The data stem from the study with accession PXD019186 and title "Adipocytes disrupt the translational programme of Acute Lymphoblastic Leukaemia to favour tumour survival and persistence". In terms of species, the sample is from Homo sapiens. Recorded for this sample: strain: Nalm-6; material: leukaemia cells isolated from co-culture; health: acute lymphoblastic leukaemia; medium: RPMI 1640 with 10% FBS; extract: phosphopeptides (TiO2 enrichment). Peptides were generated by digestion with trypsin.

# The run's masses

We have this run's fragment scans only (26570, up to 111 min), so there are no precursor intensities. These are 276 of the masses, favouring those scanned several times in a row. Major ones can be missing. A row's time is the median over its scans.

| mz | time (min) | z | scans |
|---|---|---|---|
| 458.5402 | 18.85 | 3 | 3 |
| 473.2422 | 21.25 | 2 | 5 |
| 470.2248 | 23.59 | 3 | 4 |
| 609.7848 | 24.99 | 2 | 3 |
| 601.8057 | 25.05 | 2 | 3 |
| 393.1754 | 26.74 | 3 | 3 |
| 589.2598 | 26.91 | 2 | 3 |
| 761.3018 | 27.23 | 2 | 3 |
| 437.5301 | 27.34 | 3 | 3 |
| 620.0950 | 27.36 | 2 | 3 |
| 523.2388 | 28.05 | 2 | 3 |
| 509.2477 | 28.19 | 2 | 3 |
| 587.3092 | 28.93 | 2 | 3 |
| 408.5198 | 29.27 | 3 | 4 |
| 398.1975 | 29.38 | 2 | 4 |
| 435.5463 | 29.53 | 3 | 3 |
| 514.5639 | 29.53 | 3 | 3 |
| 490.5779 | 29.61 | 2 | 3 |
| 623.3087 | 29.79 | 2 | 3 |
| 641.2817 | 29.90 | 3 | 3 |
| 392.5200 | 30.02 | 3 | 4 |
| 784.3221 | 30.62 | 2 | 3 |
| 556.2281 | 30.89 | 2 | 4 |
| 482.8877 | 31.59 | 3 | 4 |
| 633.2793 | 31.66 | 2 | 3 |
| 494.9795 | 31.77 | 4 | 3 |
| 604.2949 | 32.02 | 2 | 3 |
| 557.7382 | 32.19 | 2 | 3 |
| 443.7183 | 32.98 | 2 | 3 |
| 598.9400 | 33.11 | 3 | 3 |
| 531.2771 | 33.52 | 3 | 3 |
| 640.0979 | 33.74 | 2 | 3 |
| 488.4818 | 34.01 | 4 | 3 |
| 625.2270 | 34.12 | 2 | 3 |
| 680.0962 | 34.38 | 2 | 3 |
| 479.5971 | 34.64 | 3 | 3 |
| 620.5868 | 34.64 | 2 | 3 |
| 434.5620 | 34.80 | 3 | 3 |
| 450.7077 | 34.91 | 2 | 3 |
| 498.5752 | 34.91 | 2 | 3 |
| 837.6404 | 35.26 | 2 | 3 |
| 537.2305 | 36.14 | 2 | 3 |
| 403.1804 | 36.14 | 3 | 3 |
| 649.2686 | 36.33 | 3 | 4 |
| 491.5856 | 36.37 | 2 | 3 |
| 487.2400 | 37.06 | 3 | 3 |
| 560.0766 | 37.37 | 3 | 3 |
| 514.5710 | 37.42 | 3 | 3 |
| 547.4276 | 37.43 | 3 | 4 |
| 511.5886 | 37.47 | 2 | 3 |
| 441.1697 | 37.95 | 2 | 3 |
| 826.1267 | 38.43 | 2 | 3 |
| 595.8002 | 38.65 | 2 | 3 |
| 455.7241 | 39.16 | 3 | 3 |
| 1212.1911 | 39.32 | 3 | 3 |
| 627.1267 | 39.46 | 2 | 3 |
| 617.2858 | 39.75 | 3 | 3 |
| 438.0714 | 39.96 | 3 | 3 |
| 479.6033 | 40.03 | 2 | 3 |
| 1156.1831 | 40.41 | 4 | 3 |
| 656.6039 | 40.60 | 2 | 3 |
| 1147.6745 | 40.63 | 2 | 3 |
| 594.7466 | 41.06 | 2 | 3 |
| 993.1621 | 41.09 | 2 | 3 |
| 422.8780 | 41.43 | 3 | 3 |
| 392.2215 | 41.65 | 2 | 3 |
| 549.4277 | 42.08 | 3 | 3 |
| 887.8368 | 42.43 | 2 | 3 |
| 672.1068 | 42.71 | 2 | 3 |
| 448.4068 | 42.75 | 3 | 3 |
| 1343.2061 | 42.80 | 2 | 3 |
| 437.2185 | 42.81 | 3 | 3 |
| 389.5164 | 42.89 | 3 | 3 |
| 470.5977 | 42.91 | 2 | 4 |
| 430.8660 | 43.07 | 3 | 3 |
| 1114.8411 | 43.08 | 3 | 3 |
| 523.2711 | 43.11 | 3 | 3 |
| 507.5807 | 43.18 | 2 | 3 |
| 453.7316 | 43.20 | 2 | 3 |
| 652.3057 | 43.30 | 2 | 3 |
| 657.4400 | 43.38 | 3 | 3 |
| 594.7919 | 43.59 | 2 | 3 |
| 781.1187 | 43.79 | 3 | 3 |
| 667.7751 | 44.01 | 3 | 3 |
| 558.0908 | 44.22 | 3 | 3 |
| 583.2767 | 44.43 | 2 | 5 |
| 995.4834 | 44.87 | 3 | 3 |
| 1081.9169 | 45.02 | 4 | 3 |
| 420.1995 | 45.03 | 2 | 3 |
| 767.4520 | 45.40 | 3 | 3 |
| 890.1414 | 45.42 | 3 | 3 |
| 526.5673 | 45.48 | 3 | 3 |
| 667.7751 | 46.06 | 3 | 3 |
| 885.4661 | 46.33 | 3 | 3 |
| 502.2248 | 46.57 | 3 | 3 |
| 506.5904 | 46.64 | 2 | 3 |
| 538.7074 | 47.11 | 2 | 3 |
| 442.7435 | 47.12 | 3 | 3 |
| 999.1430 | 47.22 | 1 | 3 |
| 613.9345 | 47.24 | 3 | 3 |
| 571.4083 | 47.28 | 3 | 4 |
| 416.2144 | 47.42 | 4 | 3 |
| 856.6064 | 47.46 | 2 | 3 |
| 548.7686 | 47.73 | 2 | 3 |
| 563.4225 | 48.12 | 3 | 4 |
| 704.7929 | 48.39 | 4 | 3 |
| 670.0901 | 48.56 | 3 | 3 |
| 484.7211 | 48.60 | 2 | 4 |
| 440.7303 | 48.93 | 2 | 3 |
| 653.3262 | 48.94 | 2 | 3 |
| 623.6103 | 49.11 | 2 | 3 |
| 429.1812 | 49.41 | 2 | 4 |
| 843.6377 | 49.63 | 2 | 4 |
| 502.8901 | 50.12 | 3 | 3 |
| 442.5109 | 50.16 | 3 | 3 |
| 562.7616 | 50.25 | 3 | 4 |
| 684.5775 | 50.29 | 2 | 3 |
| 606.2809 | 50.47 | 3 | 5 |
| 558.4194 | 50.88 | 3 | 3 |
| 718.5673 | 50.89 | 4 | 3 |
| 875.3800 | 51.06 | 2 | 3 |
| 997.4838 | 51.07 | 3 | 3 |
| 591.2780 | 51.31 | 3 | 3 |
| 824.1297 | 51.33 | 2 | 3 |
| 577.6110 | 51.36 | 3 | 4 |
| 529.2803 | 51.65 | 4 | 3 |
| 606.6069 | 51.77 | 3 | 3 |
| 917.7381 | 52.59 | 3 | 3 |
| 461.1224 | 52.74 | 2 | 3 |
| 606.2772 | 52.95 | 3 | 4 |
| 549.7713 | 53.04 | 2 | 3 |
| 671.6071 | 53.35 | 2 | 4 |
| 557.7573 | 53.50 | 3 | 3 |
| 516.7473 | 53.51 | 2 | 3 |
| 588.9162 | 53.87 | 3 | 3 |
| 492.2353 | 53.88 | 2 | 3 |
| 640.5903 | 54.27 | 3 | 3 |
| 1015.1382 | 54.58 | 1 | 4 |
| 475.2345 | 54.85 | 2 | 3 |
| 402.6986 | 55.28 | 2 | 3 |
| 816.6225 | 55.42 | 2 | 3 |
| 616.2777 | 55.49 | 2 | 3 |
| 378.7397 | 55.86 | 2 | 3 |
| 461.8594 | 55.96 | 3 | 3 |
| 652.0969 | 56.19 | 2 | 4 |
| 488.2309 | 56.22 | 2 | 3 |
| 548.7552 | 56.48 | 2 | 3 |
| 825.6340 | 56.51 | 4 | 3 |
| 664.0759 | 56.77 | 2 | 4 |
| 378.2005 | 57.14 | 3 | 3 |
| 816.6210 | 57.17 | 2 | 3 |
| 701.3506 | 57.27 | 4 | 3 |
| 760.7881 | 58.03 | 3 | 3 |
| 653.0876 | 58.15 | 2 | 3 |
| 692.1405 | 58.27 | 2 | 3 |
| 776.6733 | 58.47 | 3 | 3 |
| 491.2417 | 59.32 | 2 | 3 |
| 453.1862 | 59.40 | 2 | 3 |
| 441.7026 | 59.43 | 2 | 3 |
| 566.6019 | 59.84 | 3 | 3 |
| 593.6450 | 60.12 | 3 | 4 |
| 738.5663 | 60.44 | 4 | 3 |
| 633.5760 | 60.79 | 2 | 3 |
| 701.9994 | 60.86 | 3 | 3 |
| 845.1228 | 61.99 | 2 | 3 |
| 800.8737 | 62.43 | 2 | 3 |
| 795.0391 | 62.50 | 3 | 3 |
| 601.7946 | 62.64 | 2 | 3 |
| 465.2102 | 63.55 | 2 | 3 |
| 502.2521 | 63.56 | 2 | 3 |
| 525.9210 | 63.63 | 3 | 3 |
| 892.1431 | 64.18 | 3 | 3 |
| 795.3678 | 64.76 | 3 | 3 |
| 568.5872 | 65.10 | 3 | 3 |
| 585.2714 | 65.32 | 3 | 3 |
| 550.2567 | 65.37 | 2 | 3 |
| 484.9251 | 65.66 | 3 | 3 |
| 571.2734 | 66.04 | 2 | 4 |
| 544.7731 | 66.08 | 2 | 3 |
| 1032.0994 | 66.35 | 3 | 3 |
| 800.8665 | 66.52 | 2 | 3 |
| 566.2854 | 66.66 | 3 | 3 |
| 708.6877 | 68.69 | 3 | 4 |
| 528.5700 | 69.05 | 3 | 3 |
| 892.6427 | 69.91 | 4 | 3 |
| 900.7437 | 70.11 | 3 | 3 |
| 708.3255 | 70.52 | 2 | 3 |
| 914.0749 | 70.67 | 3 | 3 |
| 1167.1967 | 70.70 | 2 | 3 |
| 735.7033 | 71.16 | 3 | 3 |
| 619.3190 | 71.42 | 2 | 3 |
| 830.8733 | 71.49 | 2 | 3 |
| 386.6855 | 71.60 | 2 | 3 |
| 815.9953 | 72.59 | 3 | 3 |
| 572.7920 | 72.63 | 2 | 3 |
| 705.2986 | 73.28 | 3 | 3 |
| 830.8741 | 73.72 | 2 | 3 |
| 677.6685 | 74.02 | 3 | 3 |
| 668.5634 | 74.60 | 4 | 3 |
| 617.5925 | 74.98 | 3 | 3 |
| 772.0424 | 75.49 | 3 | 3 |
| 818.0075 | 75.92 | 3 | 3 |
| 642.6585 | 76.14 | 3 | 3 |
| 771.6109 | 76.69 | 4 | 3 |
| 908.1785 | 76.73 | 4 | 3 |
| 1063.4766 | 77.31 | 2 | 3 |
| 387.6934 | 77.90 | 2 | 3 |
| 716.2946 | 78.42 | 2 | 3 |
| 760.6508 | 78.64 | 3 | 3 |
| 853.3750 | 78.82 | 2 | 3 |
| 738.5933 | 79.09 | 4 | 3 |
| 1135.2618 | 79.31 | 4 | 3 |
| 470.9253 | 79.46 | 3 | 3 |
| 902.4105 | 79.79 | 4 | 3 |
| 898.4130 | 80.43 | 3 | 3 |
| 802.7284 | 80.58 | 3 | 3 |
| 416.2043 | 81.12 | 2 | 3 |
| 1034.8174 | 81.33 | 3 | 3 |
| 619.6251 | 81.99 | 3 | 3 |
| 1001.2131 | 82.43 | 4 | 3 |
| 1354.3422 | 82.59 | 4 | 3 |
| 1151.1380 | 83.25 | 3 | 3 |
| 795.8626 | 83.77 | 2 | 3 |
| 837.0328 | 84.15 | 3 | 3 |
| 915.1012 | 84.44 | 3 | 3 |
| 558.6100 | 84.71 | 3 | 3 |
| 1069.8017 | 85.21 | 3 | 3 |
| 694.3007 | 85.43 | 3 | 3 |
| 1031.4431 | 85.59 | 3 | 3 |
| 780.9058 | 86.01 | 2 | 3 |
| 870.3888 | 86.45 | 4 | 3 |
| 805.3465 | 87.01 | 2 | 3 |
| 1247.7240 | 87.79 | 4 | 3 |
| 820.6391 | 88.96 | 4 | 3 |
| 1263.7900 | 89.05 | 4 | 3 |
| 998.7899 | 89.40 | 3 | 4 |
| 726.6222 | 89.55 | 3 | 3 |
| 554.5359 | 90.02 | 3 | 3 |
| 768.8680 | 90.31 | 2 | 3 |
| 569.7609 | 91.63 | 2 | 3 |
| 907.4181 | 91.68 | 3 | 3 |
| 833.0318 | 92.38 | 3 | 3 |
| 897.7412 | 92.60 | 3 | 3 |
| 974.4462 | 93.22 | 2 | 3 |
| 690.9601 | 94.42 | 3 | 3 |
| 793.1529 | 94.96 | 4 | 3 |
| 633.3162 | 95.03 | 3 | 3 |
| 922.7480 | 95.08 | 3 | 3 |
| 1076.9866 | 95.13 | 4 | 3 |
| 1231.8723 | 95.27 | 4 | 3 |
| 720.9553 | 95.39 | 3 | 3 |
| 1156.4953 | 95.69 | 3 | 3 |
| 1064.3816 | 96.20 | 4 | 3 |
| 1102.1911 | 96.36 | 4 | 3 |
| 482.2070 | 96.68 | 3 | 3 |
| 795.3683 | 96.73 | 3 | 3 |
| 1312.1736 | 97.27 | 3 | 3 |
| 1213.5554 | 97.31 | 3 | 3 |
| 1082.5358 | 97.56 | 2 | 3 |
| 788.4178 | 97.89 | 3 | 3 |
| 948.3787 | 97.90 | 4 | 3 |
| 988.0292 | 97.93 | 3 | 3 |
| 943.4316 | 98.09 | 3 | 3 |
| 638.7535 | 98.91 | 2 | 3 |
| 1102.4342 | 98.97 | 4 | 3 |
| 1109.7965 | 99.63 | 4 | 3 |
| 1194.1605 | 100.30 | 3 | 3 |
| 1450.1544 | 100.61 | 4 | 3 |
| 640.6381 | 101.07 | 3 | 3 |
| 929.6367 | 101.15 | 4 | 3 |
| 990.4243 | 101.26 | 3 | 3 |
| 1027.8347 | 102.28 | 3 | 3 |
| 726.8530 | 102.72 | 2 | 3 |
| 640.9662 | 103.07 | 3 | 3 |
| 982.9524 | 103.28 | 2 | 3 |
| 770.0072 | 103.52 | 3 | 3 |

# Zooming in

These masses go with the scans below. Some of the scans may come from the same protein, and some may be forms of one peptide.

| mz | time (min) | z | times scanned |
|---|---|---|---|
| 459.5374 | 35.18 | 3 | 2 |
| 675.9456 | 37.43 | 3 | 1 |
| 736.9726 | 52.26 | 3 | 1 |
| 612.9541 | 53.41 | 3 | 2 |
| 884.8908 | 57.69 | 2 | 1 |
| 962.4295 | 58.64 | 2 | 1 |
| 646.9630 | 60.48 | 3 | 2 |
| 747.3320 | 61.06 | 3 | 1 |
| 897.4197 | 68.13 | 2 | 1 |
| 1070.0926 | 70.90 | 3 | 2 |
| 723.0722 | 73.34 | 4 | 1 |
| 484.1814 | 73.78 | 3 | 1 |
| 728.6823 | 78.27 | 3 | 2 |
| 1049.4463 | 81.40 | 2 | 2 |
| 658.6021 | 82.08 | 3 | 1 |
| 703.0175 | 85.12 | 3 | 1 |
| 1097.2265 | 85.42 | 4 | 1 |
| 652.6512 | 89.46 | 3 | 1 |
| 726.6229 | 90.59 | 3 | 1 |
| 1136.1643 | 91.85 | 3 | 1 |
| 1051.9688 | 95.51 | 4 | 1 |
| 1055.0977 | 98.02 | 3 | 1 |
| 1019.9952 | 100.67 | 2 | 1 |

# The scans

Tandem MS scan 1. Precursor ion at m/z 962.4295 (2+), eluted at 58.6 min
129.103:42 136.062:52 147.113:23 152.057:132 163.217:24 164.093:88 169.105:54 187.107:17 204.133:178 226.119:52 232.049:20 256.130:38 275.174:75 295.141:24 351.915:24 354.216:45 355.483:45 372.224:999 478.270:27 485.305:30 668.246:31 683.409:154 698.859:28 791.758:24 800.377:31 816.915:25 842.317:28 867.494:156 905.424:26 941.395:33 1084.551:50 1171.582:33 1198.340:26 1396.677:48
Assignment: VSSSS[Phospho]PQSGC[Carbamidomethyl]PSPTIPAGK (50%) or VSS[Phospho]SSPQSGC[Carbamidomethyl]PSPTIPAGK (30%) or VSSS[Phospho]SPQSGC[Carbamidomethyl]PSPTIPAGK (15%)
Too few site-determining ions to place the modification firmly.
Source protein: Putative Polycomb group protein ASXL2 (ASXL2, Q76L83)
Marked peaks (first sequence):
mz,ion
372.224,y_4
204.133,y_2
867.494,y_9
683.409,y_7
275.174,y_3
226.119,int PQ
1084.551,y_11
1396.677,y_14
354.216,y_4-H2O
129.103,y_1-H2O
256.130,b_3-H2O
1171.582,y_12
485.305,y_5
698.859,y_14++
147.113,y_1
187.107,b_2

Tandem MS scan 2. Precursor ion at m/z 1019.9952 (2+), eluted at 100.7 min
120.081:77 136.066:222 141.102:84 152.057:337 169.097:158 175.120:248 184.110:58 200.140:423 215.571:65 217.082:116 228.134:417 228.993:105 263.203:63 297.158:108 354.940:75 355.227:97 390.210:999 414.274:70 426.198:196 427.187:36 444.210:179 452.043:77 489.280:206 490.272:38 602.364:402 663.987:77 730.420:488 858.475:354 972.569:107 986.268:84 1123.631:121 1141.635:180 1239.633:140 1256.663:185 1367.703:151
Assignment: NLSELQDTS[Phospho]LQQLVSQR (55%) or NLSELQDT[Phospho]SLQQLVSQR (45%)
Too few site-determining ions to place the modification firmly.
Source protein: Deoxynucleotidyltransferase terminal-interacting protein 2 (DNTTIP2, Q5QJE6)
Marked peaks (first sequence):
mz,ion
390.210,y_3
730.420,y_6
200.140,a_2
228.134,b_2
602.364,y_5
858.475,y_7
175.120,y_1
489.280,y_4
426.198,b_4-H2O
1256.663,y_11-H3PO4
1141.635,y_10-H3PO4
444.210,b_4
217.082,int SE
297.158,b_3-H2O
427.187,b_4-NH3

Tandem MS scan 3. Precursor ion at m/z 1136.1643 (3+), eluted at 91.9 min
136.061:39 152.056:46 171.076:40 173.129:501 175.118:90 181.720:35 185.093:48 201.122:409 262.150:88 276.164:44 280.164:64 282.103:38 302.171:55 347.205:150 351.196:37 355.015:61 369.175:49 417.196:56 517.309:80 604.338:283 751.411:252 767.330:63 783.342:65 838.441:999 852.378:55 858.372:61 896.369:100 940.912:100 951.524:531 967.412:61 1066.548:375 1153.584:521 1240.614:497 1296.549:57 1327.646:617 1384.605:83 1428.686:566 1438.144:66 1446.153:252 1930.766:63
Assignment: SLTDPSQES[Phospho]HTEAISDAETSSSDISFSGIATR (30%) or SLTDPS[Phospho]QESHTEAISDAETSSSDISFSGIATR (25%) or SLTDPSQESHTEAIS[Phospho]DAETSSSDISFSGIATR (25%) or SLTDPSQESHT[Phospho]EAISDAETSSSDISFSGIATR (20%)
Too few site-determining ions to place the modification firmly.
Source protein: Deoxynucleotidyltransferase terminal-interacting protein 2 (DNTTIP2, Q5QJE6)
Marked peaks (first sequence):
mz,ion
838.441,y_8
1327.646,y_13
1428.686,y_14
951.524,y_9
1153.584,y_11
173.129,a_2
1240.614,y_12
201.122,b_2
1066.548,y_10
604.338,y_6
751.411,y_7
347.205,y_3
940.912,b_18-H3PO4++
175.118,y_1
517.309,y_5
858.372,b_8
417.196,b_4
302.171,b_3
185.093,int PS
276.164,y_2

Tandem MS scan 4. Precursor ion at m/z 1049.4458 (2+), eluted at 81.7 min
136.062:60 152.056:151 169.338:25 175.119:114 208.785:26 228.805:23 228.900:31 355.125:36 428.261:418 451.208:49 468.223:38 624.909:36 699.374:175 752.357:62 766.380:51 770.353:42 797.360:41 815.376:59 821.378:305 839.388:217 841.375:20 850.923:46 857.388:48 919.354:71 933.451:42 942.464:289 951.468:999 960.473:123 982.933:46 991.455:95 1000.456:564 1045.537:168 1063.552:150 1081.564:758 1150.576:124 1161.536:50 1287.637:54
Assignment: AMVS[Phospho]PFHS[Phospho]PPSTPSSPGVR (35%) or AMVS[Phospho]PFHSPPST[Phospho]PSSPGVR (30%) or AMVS[Phospho]PFHSPPS[Phospho]TPSSPGVR (15%) or anything else (20%)
Too few site-determining ions to place the modification firmly.
Source protein: CapZ-interacting protein (RCSD1, Q6JBY9)
Marked peaks (first sequence):
mz,ion
1081.564,y_11
1000.456,precursor-H3PO4++
428.261,y_4
699.374,y_7
1063.552,y_11-H2O
1150.576,y_12-H3PO4
175.119,y_1
919.354,b_8-H3PO4
752.357,b_7-H3PO4
815.376,y_15++
1287.637,y_13-H3PO4
766.380,y_15-H3PO4++
468.223,b_5-H3PO4

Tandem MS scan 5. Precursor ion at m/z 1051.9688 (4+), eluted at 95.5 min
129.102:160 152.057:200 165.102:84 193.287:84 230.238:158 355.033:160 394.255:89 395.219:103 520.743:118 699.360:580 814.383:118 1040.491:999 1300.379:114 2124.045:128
Assignment: GWGQQDGPGPPSPGQSPSPC[Carbamidomethyl]RTSPS[Phospho]PDSLGLPEDPC[Carbamidomethyl]LGPR (10%) or GWGQQDGPGPPSPGQSPSPC[Carbamidomethyl]RTS[Phospho]PSPDSLGLPEDPC[Carbamidomethyl]LGPR (10%) or GWGQQDGPGPPSPGQS[Phospho]PSPC[Carbamidomethyl]RTSPSPDSLGLPEDPC[Carbamidomethyl]LGPR (10%) or GWGQQDGPGPPSPGQSPS[Phospho]PC[Carbamidomethyl]RTSPSPDSLGLPEDPC[Carbamidomethyl]LGPR (10%) or anything else (60%)
Too few site-determining ions to place the modification firmly.
Source protein: Capping protein, Arp2/3 and myosin-I linker protein 2 (CARMIL2, Q6F5E8), if the peptide is right
Marked peaks (first sequence):
mz,ion
1040.491,y_9
699.360,y_6
814.383,y_7
520.743,y_9++
165.102,y_3++

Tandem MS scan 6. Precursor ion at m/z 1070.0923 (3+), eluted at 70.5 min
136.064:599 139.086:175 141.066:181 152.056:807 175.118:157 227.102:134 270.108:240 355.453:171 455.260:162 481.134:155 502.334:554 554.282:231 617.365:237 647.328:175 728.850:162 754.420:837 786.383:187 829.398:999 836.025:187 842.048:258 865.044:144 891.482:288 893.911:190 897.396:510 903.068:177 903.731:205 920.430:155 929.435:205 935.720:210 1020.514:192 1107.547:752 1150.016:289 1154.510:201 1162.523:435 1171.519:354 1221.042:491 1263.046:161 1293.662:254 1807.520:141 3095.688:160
Assignment: GT[Phospho]EPSTDGETS[Phospho]EAESNYSVSEHHDTILR (15%) or GT[Phospho]EPS[Phospho]TDGETSEAESNYSVSEHHDTILR (15%) or GTEPS[Phospho]TDGETS[Phospho]EAESNYSVSEHHDTILR (10%) or GT[Phospho]EPST[Phospho]DGETSEAESNYSVSEHHDTILR (10%) or anything else (50%)
Too few site-determining ions to place the modification firmly.
Source protein: Deoxynucleotidyltransferase terminal-interacting protein 2 (DNTTIP2, Q5QJE6), if the peptide is right
Marked peaks (first sequence):
mz,ion
829.398,y_14++
754.420,y_6
1107.547,y_9
502.334,y_4
891.482,y_7
1293.662,y_11
270.108,b_3-H3PO4
617.365,y_5
554.282,y_9++
929.435,y_16++
1020.514,y_8
893.911,y_15++
141.066,b_2-H3PO4
647.328,y_11++
728.850,y_12++
175.118,y_1
920.430,y_16-H2O++
227.102,int EP

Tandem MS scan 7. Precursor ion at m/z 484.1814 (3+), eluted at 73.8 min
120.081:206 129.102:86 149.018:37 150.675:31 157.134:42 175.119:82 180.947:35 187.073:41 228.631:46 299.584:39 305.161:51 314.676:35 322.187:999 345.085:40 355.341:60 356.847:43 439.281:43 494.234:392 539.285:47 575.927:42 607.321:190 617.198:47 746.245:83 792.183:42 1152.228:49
Assignment: S[Phospho]QSDC[Carbamidomethyl]GELGDFR (65%) or SQS[Phospho]DC[Carbamidomethyl]GELGDFR (25%)
Too few site-determining ions to place the modification firmly.
Source protein: CapZ-interacting protein (RCSD1, Q6JBY9)
Marked peaks (first sequence):
mz,ion
322.187,y_2
494.234,y_4
120.081,immonium F
607.321,y_5
746.245,b_7-H3PO4
175.119,y_1
305.161,y_2-NH3
617.198,b_6-H3PO4
187.073,int GE

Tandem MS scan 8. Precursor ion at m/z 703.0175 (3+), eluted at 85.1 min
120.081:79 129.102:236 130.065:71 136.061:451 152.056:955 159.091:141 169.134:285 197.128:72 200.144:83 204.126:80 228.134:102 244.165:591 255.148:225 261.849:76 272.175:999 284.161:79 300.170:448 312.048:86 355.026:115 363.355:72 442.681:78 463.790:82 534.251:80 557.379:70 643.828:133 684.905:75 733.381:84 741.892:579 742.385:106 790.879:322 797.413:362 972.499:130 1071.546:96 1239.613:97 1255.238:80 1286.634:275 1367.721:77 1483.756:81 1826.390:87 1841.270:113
Assignment: none found

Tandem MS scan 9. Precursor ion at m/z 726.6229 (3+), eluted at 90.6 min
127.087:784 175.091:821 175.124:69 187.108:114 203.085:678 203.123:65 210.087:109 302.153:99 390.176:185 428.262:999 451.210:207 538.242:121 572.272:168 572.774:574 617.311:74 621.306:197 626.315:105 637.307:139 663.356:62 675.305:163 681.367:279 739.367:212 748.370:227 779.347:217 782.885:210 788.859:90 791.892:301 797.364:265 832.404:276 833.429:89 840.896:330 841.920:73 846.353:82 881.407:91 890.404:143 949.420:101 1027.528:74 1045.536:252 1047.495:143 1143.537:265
Assignment: AMVSPFHS[Phospho]PPST[Phospho]PSS[Phospho]PGVR (45%) or AMVSPFHS[Phospho]PPS[Phospho]TPSS[Phospho]PGVR (25%) or AMVSPFHS[Phospho]PPST[Phospho]PS[Phospho]SPGVR (5%) or anything else (25%)
Too few site-determining ions to place the modification firmly.
Source protein: CapZ-interacting protein (RCSD1, Q6JBY9), if the peptide is right
Marked peaks (first sequence):
mz,ion
428.262,y_4
175.091,a_2
203.085,b_2
681.367,y_7-H3PO4
779.347,y_7
390.176,y_7++
187.108,int VS
949.420,y_9-H3PO4
302.153,b_3
846.353,y_15-H3PO4++

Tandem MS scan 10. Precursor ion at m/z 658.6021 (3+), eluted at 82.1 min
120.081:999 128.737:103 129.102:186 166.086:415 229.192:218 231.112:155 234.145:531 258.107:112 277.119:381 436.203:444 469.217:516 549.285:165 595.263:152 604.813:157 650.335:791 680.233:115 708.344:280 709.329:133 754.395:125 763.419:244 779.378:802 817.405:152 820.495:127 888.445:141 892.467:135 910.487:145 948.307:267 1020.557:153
Assignment: RDS[Phospho]QSS[Phospho]NEFLTISDSK (50%) or RDS[Phospho]QS[Phospho]SNEFLTISDSK (30%) or RDSQS[Phospho]S[Phospho]NEFLTISDSK (5%)
Too few site-determining ions to place the modification firmly.
Source protein: BMP-2-inducible protein kinase (BMP2K, Q9NSY1)
Marked peaks (first sequence):
mz,ion
120.081,immonium F
650.335,y_6
234.145,y_2
469.217,b_4-H3PO4
436.203,y_4
166.086,y_3-H2O++
277.119,int EF
763.419,y_7
129.102,y_1-H2O
549.285,y_5
910.487,y_8

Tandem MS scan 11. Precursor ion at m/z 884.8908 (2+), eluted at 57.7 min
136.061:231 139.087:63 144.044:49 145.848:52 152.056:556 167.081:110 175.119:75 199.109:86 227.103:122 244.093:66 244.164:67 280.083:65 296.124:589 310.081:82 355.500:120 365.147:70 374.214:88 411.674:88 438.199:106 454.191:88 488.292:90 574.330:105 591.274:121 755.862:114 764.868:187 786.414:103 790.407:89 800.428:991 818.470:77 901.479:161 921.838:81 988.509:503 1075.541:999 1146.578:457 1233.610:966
Assignment: AAS[Phospho]PESASSTPESLQAR (99%)
Source protein: Centromere protein T (CENPT, Q96BT3)
Marked peaks:
mz,ion
1075.541,y_10
800.428,y_7
1233.610,y_12
988.509,y_9
1146.578,y_11
764.868,y_15-H3PO4++
901.479,y_8
227.103,int PE
438.199,b_5-H3PO4
574.330,y_5
374.214,y_3
199.109,int TP
310.081,b_3
175.119,y_1

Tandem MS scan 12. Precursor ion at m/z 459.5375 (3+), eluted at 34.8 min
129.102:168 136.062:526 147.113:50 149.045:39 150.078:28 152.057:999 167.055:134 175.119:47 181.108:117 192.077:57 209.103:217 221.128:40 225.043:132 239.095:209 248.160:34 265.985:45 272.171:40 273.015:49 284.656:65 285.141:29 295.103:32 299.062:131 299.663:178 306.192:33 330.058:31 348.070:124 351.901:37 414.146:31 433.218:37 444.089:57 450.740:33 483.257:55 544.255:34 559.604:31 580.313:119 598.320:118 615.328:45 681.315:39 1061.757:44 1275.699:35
Assignment: AHTFSHPPS[Phospho]STK (55%) or AHTFSHPPSS[Phospho]TK (30%)
Too few site-determining ions to place the modification firmly.
Source protein: TBC1 domain family member 4 (TBC1D4, O60343)
Marked peaks (first sequence):
mz,ion
209.103,b_2
299.663,y_6-H3PO4++
129.102,y_1-H2O
598.320,y_6-H3PO4
181.108,a_2
147.113,y_1
681.315,b_6
248.160,y_2
544.255,b_5

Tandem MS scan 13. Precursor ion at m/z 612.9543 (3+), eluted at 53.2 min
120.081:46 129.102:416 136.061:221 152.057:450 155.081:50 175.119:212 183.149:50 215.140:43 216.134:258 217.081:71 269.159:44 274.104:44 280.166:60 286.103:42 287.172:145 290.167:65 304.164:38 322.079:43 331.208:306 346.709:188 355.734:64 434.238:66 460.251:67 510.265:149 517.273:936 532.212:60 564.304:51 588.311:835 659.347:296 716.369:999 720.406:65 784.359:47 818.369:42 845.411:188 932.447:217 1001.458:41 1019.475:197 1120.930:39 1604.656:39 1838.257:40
Assignment: SKAPGS[Phospho]PLSSEGAAGEGVR (99%)
Source protein: CapZ-interacting protein (RCSD1, Q6JBY9)
Marked peaks:
mz,ion
716.369,y_8
517.273,y_5
588.311,y_6
331.208,y_3
659.347,y_7
216.134,b_2
932.447,y_10
175.119,y_1
1019.475,y_11
845.411,y_9
510.265,b_6-H3PO4
287.172,b_3
217.081,int SE
460.251,y_4
720.406,b_8-H3PO4
155.081,int PG
274.104,int SEG
269.159,b_3-H2O
322.079,int PGS[Phospho]
1001.458,y_11-H2O
304.164,b_7-H3PO4++

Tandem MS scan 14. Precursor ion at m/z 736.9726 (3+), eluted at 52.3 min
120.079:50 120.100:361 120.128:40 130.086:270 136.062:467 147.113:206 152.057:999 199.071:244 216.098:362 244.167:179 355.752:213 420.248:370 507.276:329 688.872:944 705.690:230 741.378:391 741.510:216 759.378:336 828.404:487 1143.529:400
Assignment: QSDGQTGS[Phospho]PQNSNSSFSSSVK (75%) or QSDGQT[Phospho]GSPQNSNSSFSSSVK (10%) or anything else (15%)
Too few site-determining ions to place the modification firmly.
Source protein: Putative Polycomb group protein ASXL2 (ASXL2, Q76L83)
Marked peaks (first sequence):
mz,ion
828.404,y_8
1143.529,y_11
741.378,y_7
420.248,y_4
216.098,b_2
507.276,y_5
130.086,y_1-NH3
199.071,b_2-NH3
147.113,y_1
120.079,immonium F

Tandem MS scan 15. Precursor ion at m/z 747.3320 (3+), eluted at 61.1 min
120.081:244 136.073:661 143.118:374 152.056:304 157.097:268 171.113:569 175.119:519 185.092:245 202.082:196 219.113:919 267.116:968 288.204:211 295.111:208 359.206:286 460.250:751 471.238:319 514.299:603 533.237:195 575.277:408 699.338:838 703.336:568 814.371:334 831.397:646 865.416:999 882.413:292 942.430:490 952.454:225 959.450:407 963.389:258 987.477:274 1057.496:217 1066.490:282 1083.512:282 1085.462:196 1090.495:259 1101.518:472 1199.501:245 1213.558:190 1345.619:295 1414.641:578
Assignment: VASPMNKS[Phospho]PSAMQQQDGLDR (65%) or VAS[Phospho]PMNKSPSAMQQQDGLDR (25%) or VASPMNKSPS[Phospho]AMQQQDGLDR (5%)
Too few site-determining ions to place the modification firmly.
Source protein: TBC1 domain family member 4 (TBC1D4, O60343)
Marked peaks (first sequence):
mz,ion
460.250,y_4
831.397,y_7
1414.641,y_13-H3PO4
171.113,b_2
703.336,y_6
175.119,y_1
942.430,y_8-NH3
575.277,y_5
959.450,y_8
143.118,a_2
814.371,y_7-NH3
471.238,int PMNK
1345.619,y_12
1090.495,y_9

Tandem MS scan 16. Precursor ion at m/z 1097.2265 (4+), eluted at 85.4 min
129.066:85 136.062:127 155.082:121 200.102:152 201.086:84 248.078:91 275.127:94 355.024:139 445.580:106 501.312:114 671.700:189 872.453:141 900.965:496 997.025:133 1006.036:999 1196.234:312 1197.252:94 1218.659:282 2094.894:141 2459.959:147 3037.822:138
Assignment: GAAEEEQQDS[Phospho]GS[Phospho]EPRGDEDDIPLGPQSNVSLLDQHQHLK (60%) or anything else (40%)
Source protein: Probable ATP-dependent RNA helicase DDX41 (DDX41, Q9UJV9), if the peptide is right
Marked peaks:
mz,ion
1006.036,y_18++
900.965,y_16++
1218.659,y_10
200.102,b_3
872.453,y_15++
997.025,y_18-H2O++
155.082,int GP
129.066,b_2
201.086,int AE

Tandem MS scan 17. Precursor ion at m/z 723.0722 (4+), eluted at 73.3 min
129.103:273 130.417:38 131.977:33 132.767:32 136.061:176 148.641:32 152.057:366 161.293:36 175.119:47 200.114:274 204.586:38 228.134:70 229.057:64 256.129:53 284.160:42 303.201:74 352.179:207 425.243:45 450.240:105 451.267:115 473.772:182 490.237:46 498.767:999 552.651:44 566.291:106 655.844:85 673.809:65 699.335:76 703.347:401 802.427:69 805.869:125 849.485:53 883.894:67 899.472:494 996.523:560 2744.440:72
Assignment: APSPT[Phospho]GFQLEDIS[Phospho]TSQRFM[Oxidation]LGFAGR (10%) or APSPT[Phospho]GFQLEDISTS[Phospho]QRFM[Oxidation]LGFAGR (10%) or APSPTGFQLEDIS[Phospho]TS[Phospho]QRFM[Oxidation]LGFAGR (10%) or APSPTGFQLEDIS[Phospho]T[Phospho]SQRFM[Oxidation]LGFAGR (5%) or anything else (65%)
Too few site-determining ions to place the modification firmly.
Source protein: a variant or close relative of Putative Polycomb group protein ASXL2 (ASXL2, Q76L83), if the peptide is right
Marked peaks (first sequence):
mz,ion
450.240,y_4
228.134,a_3
256.129,b_3
175.119,y_1
490.237,y_5-NH3

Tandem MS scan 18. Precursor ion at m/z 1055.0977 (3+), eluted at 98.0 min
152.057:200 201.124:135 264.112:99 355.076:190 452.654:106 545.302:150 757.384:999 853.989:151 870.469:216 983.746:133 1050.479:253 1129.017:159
Assignment: unknown

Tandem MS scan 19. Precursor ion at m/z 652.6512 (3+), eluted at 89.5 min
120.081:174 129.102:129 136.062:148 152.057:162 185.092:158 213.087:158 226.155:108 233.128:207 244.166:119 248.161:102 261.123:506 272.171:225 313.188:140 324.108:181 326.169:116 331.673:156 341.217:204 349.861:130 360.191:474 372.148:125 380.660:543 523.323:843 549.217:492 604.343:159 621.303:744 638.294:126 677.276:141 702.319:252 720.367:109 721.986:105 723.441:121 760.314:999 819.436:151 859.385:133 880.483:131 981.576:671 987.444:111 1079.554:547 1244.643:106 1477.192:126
Assignment: RS[Phospho]PQQTVPYVVPLS[Phospho]PK (99%)
Source protein: Sex comb on midleg-like protein 2 (SCML2, Q9UQR0)
Marked peaks:
mz,ion
760.314,b_6-H2O
523.323,y_5-H3PO4
621.303,y_5
981.576,y_9-H3PO4
1079.554,y_9
380.660,b_6-H2O++
261.123,int PY
549.217,b_4
360.191,int VPY
233.128,int PY-CO
324.108,b_2
819.436,y_7
677.276,b_5
313.188,y_3-H3PO4
859.385,b_7-H2O
129.102,y_1-H2O
244.166,y_2
720.367,y_6
226.155,y_2-H2O

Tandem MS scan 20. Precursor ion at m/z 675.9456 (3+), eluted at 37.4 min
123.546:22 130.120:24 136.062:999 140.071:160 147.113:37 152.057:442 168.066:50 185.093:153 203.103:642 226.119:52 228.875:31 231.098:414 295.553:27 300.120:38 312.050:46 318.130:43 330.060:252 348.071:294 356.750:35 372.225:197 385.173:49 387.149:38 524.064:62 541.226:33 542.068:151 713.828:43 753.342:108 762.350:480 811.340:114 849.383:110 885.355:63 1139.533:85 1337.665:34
Assignment: TESSPSEASQHSMQS[Phospho]PQK (85%) or TESSPSEASQHS[Phospho]MQSPQK (5%)
Too few site-determining ions to place the modification firmly.
Source protein: Sex comb on midleg-like protein 2 (SCML2, Q9UQR0)
Marked peaks (first sequence):
mz,ion
203.103,a_2
762.350,y_14-H3PO4++
231.098,b_2
372.225,y_3
185.093,int SP
811.340,y_14++
849.383,y_16-H3PO4++
1139.533,y_10-H3PO4
885.355,y_7
226.119,int PQ
385.173,int PSEA
318.130,b_3
713.828,y_13-H3PO4++
387.149,b_4-H2O
300.120,b_3-H2O
147.113,y_1

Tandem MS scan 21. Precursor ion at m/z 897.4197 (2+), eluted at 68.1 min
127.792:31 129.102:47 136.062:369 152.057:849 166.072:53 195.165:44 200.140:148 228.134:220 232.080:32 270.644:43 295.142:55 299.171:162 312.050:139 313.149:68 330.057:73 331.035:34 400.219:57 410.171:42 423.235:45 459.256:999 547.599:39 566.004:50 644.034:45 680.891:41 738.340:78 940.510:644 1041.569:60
Assignment: NLATS[Phospho]ADTPPSTVPGTGK (55%) or NLATSADT[Phospho]PPSTVPGTGK (30%) or anything else (15%)
Too few site-determining ions to place the modification firmly.
Source protein: Serine/threonine-protein kinase SMG1 (SMG1, Q96Q15)
Marked peaks (first sequence):
mz,ion
459.256,y_5
940.510,y_10
228.134,b_2
299.171,b_3
200.140,a_2
313.149,int PGTG
400.219,b_4
129.102,y_1-H2O

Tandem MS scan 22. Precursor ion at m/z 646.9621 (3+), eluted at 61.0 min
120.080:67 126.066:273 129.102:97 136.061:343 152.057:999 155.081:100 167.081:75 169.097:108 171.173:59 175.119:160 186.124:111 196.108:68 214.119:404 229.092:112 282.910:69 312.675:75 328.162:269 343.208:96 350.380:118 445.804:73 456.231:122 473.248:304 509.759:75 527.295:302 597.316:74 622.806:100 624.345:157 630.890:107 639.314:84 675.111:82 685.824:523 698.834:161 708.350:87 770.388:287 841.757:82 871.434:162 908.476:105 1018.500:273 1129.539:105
Assignment: VNNVTS[Phospho]PEFTSVQHGSR (85%) or VNNVT[Phospho]SPEFTSVQHGSR (10%)
Too few site-determining ions to place the modification firmly.
Source protein: Serine/threonine-protein kinase SMG1 (SMG1, Q96Q15) (or a close relative)
Marked peaks (first sequence):
mz,ion
214.119,b_2
770.388,y_7
1018.500,y_9
328.162,b_3
871.434,y_8
175.119,y_1
456.231,y_4
186.124,a_2
1129.539,y_10-H2O
622.806,y_11++
509.759,y_9++
196.108,b_2-H2O
120.080,immonium F

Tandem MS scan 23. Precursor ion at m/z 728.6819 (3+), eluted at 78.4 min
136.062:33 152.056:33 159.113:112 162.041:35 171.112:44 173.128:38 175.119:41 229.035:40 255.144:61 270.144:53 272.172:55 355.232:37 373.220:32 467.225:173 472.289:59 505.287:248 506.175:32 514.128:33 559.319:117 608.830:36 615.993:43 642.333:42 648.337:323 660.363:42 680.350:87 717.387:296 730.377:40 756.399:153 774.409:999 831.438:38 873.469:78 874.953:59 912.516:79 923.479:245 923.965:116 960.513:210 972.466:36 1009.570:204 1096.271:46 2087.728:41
Assignment: RTSSTC[Carbamidomethyl]SNESLSVGGTSVTPR isolated at M+1 (95%)
Source protein: TBC1 domain family member 4 (TBC1D4, O60343)
Marked peaks:
mz,ion
774.409,y_8
717.387,y_7
960.513,y_10
756.399,y_8-H2O
559.319,y_5
873.469,y_9
255.144,y_2-NH3
472.289,y_4
272.172,y_2
660.363,y_6
175.119,y_1
373.220,y_3

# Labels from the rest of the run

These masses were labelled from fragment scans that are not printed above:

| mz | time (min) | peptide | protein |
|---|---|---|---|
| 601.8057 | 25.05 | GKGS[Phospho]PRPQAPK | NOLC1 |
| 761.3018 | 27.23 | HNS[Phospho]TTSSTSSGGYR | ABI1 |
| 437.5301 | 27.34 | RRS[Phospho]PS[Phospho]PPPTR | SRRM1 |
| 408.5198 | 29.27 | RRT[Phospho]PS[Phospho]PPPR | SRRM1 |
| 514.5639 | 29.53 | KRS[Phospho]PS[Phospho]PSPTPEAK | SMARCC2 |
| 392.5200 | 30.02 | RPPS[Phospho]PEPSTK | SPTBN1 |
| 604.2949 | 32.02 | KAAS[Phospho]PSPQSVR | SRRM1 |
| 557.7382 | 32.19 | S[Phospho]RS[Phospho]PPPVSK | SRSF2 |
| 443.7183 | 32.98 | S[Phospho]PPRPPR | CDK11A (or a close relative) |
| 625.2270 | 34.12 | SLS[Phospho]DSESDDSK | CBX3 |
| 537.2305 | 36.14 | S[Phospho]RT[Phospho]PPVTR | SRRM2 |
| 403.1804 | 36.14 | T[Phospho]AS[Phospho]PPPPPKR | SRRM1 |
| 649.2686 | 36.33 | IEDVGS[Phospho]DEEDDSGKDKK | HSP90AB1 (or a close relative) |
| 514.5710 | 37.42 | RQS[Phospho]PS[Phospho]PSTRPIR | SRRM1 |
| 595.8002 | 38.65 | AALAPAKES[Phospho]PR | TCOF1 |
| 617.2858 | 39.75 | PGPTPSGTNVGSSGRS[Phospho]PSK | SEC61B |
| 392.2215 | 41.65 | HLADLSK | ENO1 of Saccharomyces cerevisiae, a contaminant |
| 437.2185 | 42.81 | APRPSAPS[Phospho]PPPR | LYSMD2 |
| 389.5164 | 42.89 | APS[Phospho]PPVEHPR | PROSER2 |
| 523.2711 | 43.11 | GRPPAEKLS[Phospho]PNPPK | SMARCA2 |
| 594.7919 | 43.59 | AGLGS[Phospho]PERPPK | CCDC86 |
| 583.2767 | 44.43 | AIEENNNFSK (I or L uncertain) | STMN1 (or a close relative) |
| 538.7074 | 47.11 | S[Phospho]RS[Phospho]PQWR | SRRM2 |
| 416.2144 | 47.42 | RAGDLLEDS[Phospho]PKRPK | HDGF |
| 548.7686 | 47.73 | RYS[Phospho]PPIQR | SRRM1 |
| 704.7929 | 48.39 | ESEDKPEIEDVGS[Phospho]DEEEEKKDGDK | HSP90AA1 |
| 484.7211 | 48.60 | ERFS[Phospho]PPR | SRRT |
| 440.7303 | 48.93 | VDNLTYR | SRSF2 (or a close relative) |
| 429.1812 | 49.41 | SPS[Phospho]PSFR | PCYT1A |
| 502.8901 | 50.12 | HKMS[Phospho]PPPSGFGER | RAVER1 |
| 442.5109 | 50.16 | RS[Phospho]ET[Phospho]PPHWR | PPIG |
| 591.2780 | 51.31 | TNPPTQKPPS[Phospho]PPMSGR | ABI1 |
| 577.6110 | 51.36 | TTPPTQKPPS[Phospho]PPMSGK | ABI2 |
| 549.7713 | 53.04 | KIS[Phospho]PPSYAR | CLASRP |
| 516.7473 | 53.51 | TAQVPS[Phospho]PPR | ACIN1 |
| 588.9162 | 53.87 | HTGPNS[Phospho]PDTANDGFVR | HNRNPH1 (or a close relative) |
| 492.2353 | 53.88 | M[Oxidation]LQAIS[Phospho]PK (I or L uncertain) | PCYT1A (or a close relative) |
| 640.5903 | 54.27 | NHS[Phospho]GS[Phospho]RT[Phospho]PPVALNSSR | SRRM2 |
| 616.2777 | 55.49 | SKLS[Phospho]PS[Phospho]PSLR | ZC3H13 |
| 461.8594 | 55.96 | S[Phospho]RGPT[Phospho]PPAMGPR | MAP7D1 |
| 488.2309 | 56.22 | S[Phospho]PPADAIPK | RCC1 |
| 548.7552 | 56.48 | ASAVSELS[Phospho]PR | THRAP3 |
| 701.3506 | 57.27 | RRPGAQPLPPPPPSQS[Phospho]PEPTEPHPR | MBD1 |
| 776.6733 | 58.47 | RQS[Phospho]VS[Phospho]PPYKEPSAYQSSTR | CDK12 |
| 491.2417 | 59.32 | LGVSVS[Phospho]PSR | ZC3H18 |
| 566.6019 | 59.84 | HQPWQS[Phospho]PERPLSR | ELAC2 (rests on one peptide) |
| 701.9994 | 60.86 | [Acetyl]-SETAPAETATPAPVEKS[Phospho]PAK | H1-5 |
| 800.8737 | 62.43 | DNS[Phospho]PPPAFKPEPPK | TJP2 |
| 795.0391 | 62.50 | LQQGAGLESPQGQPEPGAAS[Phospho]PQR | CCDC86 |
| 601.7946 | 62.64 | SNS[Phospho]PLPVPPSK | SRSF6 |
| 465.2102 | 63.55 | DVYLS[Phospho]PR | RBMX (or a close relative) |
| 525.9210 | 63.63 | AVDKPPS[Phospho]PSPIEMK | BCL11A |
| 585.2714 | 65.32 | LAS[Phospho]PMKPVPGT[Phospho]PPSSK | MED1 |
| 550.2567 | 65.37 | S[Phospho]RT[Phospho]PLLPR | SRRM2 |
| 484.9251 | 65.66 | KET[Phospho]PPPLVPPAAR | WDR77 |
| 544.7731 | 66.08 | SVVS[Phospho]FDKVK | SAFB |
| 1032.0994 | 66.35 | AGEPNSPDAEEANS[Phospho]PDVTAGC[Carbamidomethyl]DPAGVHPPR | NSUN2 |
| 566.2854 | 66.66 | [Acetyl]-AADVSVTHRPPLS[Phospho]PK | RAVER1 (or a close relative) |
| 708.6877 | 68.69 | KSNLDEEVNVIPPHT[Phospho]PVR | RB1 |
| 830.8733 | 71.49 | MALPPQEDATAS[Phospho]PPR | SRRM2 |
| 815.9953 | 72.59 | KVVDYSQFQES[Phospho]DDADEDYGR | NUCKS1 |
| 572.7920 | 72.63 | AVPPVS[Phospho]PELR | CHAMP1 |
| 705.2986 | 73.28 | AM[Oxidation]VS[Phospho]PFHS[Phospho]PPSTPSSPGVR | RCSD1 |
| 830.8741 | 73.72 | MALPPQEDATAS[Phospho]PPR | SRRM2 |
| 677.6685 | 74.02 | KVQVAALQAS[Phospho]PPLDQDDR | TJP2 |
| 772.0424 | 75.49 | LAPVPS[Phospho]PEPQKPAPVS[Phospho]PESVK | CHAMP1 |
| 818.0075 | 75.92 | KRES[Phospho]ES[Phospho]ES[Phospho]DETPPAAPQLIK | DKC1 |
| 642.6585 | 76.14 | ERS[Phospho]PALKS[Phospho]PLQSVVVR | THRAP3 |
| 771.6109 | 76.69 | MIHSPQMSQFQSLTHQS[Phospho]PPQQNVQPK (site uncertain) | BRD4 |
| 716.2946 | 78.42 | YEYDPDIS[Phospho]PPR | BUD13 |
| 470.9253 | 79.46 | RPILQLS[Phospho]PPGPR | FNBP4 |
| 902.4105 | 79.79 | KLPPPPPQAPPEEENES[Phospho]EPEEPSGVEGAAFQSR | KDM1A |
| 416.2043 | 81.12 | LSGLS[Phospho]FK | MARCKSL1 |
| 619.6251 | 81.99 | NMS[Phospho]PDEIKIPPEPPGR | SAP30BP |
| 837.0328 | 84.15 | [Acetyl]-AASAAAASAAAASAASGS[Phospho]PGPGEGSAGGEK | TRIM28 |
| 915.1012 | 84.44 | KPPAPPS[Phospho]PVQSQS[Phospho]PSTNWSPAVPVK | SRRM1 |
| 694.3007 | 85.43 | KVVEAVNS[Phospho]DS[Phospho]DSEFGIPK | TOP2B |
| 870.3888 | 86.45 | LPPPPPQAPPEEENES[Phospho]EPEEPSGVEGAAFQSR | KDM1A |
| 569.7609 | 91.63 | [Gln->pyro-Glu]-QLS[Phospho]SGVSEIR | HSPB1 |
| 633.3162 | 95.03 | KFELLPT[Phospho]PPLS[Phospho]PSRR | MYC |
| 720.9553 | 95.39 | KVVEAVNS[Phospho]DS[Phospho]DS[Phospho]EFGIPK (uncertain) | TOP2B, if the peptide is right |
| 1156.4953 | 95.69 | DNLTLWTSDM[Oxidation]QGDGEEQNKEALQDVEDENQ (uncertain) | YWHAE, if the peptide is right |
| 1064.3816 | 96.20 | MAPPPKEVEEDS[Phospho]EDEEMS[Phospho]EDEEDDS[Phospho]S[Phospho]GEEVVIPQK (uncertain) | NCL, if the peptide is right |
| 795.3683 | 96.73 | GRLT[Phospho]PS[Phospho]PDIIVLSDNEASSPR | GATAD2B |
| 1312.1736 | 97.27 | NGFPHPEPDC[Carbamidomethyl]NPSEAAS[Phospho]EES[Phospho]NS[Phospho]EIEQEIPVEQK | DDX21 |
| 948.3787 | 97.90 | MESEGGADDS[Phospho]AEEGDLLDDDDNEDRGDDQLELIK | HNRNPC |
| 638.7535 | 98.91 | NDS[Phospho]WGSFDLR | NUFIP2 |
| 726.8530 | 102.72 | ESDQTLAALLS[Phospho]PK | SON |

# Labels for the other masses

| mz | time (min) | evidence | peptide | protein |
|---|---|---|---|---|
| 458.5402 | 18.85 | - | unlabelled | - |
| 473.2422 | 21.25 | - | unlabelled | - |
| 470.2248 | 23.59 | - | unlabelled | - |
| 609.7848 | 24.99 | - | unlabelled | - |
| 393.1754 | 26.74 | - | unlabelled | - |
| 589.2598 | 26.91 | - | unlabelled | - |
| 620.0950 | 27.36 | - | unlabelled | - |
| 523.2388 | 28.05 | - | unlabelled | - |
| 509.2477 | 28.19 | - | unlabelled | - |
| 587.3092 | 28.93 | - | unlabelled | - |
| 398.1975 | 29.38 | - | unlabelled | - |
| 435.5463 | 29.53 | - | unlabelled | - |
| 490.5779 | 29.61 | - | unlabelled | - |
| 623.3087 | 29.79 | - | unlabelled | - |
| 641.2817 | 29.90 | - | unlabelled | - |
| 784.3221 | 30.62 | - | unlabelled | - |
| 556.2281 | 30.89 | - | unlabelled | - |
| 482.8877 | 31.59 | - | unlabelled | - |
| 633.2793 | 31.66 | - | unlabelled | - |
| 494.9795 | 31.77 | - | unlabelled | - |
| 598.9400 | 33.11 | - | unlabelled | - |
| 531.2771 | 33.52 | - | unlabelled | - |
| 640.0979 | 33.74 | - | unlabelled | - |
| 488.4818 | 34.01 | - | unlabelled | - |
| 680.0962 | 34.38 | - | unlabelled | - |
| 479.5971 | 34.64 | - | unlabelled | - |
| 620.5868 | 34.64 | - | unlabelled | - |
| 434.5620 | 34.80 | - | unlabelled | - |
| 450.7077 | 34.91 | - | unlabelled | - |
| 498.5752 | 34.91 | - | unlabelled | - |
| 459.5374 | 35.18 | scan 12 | AHTFSHPPS[Phospho]STK (site uncertain) | TBC1D4 |
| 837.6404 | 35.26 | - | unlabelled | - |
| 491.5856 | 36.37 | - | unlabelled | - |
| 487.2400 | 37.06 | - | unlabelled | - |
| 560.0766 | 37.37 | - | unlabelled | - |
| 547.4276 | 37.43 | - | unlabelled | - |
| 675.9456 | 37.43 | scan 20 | TESSPSEASQHSMQS[Phospho]PQK (site uncertain) | SCML2 |
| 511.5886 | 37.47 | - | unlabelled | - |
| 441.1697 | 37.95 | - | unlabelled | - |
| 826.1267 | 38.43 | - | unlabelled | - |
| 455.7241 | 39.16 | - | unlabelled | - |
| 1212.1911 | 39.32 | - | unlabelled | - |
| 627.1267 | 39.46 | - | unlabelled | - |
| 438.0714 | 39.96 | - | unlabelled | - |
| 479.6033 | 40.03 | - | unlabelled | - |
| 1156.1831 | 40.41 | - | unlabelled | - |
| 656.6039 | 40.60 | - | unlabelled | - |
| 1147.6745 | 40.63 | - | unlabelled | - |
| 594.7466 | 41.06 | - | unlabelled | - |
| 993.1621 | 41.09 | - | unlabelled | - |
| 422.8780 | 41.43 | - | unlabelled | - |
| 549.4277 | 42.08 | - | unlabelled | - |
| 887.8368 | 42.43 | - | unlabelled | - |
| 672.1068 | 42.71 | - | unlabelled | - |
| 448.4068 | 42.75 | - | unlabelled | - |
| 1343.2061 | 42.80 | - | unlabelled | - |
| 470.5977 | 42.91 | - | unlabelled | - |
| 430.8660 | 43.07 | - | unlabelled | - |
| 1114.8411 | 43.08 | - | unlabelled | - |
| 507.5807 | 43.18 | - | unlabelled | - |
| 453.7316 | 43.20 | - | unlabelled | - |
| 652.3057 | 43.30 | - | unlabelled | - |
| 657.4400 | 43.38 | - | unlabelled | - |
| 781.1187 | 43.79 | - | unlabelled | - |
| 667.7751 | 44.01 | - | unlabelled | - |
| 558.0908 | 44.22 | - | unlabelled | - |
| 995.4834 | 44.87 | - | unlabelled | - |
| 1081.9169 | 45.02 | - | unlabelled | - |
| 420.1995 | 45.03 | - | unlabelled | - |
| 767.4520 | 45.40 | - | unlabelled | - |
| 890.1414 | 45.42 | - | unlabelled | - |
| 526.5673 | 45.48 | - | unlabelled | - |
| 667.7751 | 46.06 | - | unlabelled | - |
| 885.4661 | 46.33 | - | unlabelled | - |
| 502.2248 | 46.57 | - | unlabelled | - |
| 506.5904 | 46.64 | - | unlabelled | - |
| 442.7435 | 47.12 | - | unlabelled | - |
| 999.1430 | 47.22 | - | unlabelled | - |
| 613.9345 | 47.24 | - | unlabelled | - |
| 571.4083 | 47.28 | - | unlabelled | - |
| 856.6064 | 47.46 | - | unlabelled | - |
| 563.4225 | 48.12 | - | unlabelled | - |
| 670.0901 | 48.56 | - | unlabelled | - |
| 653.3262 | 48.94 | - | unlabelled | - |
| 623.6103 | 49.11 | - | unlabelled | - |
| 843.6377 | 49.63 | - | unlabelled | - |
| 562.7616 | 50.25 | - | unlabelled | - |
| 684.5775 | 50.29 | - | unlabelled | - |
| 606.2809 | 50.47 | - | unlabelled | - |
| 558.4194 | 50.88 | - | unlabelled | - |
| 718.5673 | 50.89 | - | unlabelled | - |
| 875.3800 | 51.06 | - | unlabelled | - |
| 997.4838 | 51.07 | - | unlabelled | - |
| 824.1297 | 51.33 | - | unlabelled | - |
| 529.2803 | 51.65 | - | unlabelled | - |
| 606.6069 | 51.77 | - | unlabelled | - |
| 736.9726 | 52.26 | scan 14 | QSDGQTGS[Phospho]PQNSNSSFSSSVK (site uncertain) | ASXL2 |
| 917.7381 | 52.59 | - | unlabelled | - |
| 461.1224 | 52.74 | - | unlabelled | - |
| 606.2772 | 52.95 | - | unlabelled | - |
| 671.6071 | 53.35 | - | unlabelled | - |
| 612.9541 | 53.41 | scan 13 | SKAPGS[Phospho]PLSSEGAAGEGVR | RCSD1 |
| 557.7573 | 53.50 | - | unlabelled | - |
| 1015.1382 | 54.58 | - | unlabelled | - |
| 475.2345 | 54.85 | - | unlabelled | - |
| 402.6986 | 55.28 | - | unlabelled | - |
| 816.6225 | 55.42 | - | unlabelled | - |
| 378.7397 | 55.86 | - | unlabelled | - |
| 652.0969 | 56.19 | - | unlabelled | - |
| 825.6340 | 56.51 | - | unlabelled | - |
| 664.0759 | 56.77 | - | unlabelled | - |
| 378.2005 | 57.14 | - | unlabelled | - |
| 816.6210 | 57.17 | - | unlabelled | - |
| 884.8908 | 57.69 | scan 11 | AAS[Phospho]PESASSTPESLQAR | CENPT |
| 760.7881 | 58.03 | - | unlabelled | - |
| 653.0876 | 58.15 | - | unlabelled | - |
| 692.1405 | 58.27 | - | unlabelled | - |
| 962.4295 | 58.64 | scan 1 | VSSSS[Phospho]PQSGC[Carbamidomethyl]PSPTIPAGK (site uncertain) | ASXL2 |
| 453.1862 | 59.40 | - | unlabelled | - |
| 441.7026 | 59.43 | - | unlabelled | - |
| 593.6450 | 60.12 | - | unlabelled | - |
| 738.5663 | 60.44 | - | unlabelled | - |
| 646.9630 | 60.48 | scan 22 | VNNVTS[Phospho]PEFTSVQHGSR (site uncertain) | SMG1 (or a close relative) |
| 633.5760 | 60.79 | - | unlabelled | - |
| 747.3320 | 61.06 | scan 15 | VASPMNKS[Phospho]PSAMQQQDGLDR (site uncertain) | TBC1D4 |
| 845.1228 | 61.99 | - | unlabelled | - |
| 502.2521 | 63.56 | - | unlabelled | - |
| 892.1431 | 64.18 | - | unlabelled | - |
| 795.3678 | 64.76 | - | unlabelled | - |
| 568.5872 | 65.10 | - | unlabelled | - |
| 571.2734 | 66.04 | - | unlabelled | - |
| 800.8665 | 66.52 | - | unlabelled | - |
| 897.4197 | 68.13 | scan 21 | NLATS[Phospho]ADTPPSTVPGTGK (site uncertain) | SMG1 |
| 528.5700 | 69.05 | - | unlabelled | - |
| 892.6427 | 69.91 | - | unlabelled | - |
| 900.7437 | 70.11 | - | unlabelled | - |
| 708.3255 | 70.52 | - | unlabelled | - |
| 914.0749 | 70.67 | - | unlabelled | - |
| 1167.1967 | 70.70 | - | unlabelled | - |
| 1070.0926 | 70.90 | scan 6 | GT[Phospho]EPSTDGETS[Phospho]EAESNYSVSEHHDTILR (only a guess) | DNTTIP2, if the peptide is right |
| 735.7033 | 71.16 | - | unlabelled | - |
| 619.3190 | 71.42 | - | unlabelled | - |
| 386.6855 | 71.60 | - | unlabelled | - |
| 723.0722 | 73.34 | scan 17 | APSPT[Phospho]GFQLEDIS[Phospho]TSQRFM[Oxidation]LGFAGR (only a guess) | a variant or close relative of ASXL2, if the peptide is right |
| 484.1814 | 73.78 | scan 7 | S[Phospho]QSDC[Carbamidomethyl]GELGDFR (site uncertain) | RCSD1 |
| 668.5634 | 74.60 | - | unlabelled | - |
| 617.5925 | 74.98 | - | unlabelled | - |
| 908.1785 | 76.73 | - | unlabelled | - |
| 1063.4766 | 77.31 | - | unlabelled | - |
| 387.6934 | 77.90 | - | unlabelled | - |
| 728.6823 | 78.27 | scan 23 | RTSSTC[Carbamidomethyl]SNESLSVGGTSVTPR isolated at M+1 | TBC1D4 |
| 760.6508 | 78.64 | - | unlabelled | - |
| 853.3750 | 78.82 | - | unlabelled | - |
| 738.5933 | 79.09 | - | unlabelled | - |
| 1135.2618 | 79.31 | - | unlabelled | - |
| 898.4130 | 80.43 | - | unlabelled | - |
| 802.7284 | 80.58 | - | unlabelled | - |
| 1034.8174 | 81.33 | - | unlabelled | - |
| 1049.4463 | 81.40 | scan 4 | AMVS[Phospho]PFHS[Phospho]PPSTPSSPGVR (site uncertain) | RCSD1 |
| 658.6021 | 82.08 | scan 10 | RDS[Phospho]QSS[Phospho]NEFLTISDSK (site uncertain) | BMP2K |
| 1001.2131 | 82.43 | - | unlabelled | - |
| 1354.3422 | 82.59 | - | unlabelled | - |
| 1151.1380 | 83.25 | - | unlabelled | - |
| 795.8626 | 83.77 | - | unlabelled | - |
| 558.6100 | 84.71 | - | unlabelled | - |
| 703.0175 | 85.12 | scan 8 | unlabelled | - |
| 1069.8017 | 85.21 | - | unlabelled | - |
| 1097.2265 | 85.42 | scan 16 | GAAEEEQQDS[Phospho]GS[Phospho]EPRGDEDDIPLGPQSNVSLLDQHQHLK (uncertain) | DDX41, if the peptide is right |
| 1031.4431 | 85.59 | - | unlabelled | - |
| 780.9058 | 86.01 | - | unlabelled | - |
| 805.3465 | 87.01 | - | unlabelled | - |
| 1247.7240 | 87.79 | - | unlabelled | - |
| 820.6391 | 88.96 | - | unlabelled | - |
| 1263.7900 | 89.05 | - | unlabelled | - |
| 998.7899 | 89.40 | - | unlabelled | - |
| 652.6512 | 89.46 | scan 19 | RS[Phospho]PQQTVPYVVPLS[Phospho]PK | SCML2 |
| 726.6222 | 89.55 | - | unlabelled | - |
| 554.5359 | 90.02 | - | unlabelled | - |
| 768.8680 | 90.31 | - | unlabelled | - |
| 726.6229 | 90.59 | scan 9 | AMVSPFHS[Phospho]PPST[Phospho]PSS[Phospho]PGVR (only a guess) | RCSD1, if the peptide is right |
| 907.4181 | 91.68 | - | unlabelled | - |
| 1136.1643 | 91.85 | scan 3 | SLTDPSQES[Phospho]HTEAISDAETSSSDISFSGIATR (site uncertain) | DNTTIP2 |
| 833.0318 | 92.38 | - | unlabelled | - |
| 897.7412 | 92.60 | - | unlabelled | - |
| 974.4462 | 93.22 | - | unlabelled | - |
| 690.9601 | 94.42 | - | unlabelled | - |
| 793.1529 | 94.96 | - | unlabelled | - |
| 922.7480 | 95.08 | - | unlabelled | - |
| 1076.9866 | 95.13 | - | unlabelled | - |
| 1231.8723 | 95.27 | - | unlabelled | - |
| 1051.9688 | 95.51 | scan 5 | GWGQQDGPGPPSPGQSPSPC[Carbamidomethyl]RTSPS[Phospho]PDSLGLPEDPC[Carbamidomethyl]LGPR (only a guess) | CARMIL2, if the peptide is right |
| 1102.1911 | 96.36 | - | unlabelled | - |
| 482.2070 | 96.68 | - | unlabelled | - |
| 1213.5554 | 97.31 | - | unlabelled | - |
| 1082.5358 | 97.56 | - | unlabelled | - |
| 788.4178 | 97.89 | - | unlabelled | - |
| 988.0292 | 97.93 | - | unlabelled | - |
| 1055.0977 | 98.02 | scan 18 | unlabelled | - |
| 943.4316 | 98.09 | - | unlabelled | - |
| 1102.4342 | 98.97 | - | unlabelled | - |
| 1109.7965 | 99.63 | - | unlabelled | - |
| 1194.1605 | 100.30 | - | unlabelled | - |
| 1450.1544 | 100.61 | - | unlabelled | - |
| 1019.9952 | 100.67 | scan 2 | NLSELQDTS[Phospho]LQQLVSQR (site uncertain) | DNTTIP2 |
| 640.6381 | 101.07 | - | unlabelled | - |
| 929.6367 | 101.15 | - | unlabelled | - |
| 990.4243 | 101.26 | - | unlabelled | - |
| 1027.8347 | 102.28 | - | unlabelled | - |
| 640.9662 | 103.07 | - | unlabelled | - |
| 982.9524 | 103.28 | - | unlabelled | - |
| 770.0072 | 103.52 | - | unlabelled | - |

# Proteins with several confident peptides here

- Scans 1 and 14: 2 peptides of Putative Polycomb group protein ASXL2 (ASXL2, Q76L83). These scans cover residues 135-153 and 217-237 of its 1435 residues. Scan 17 may belong here too.
- Scans 2 and 3: 2 peptides of Deoxynucleotidyltransferase terminal-interacting protein 2 (DNTTIP2, Q5QJE6). These scans cover residues 170-201 and 322-338 of its 756 residues. Scan 6 may belong here too.
- Scans 4, 7 and 13: 3 peptides of CapZ-interacting protein (RCSD1, Q6JBY9). These scans cover residues 113-131, 177-188 and 211-229 of its 416 residues. Scan 9 may belong here too.
- Scans 12, 15 and 23: 3 peptides of TBC1 domain family member 4 (TBC1D4, O60343). These scans cover residues 640-651, 748-768 and 780-799 of its 1298 residues.
- Scans 19 and 20: 2 peptides of Sex comb on midleg-like protein 2 (SCML2, Q9UQR0). These scans cover residues 253-270 and 498-513 of its 700 residues.
- Scans 21 and 22: 2 peptides of Serine/threonine-protein kinase SMG1 (SMG1, Q96Q15). These scans cover residues 110-126 and 3566-3583 of its 3661 residues. 1 of the peptides could also come from a close relative.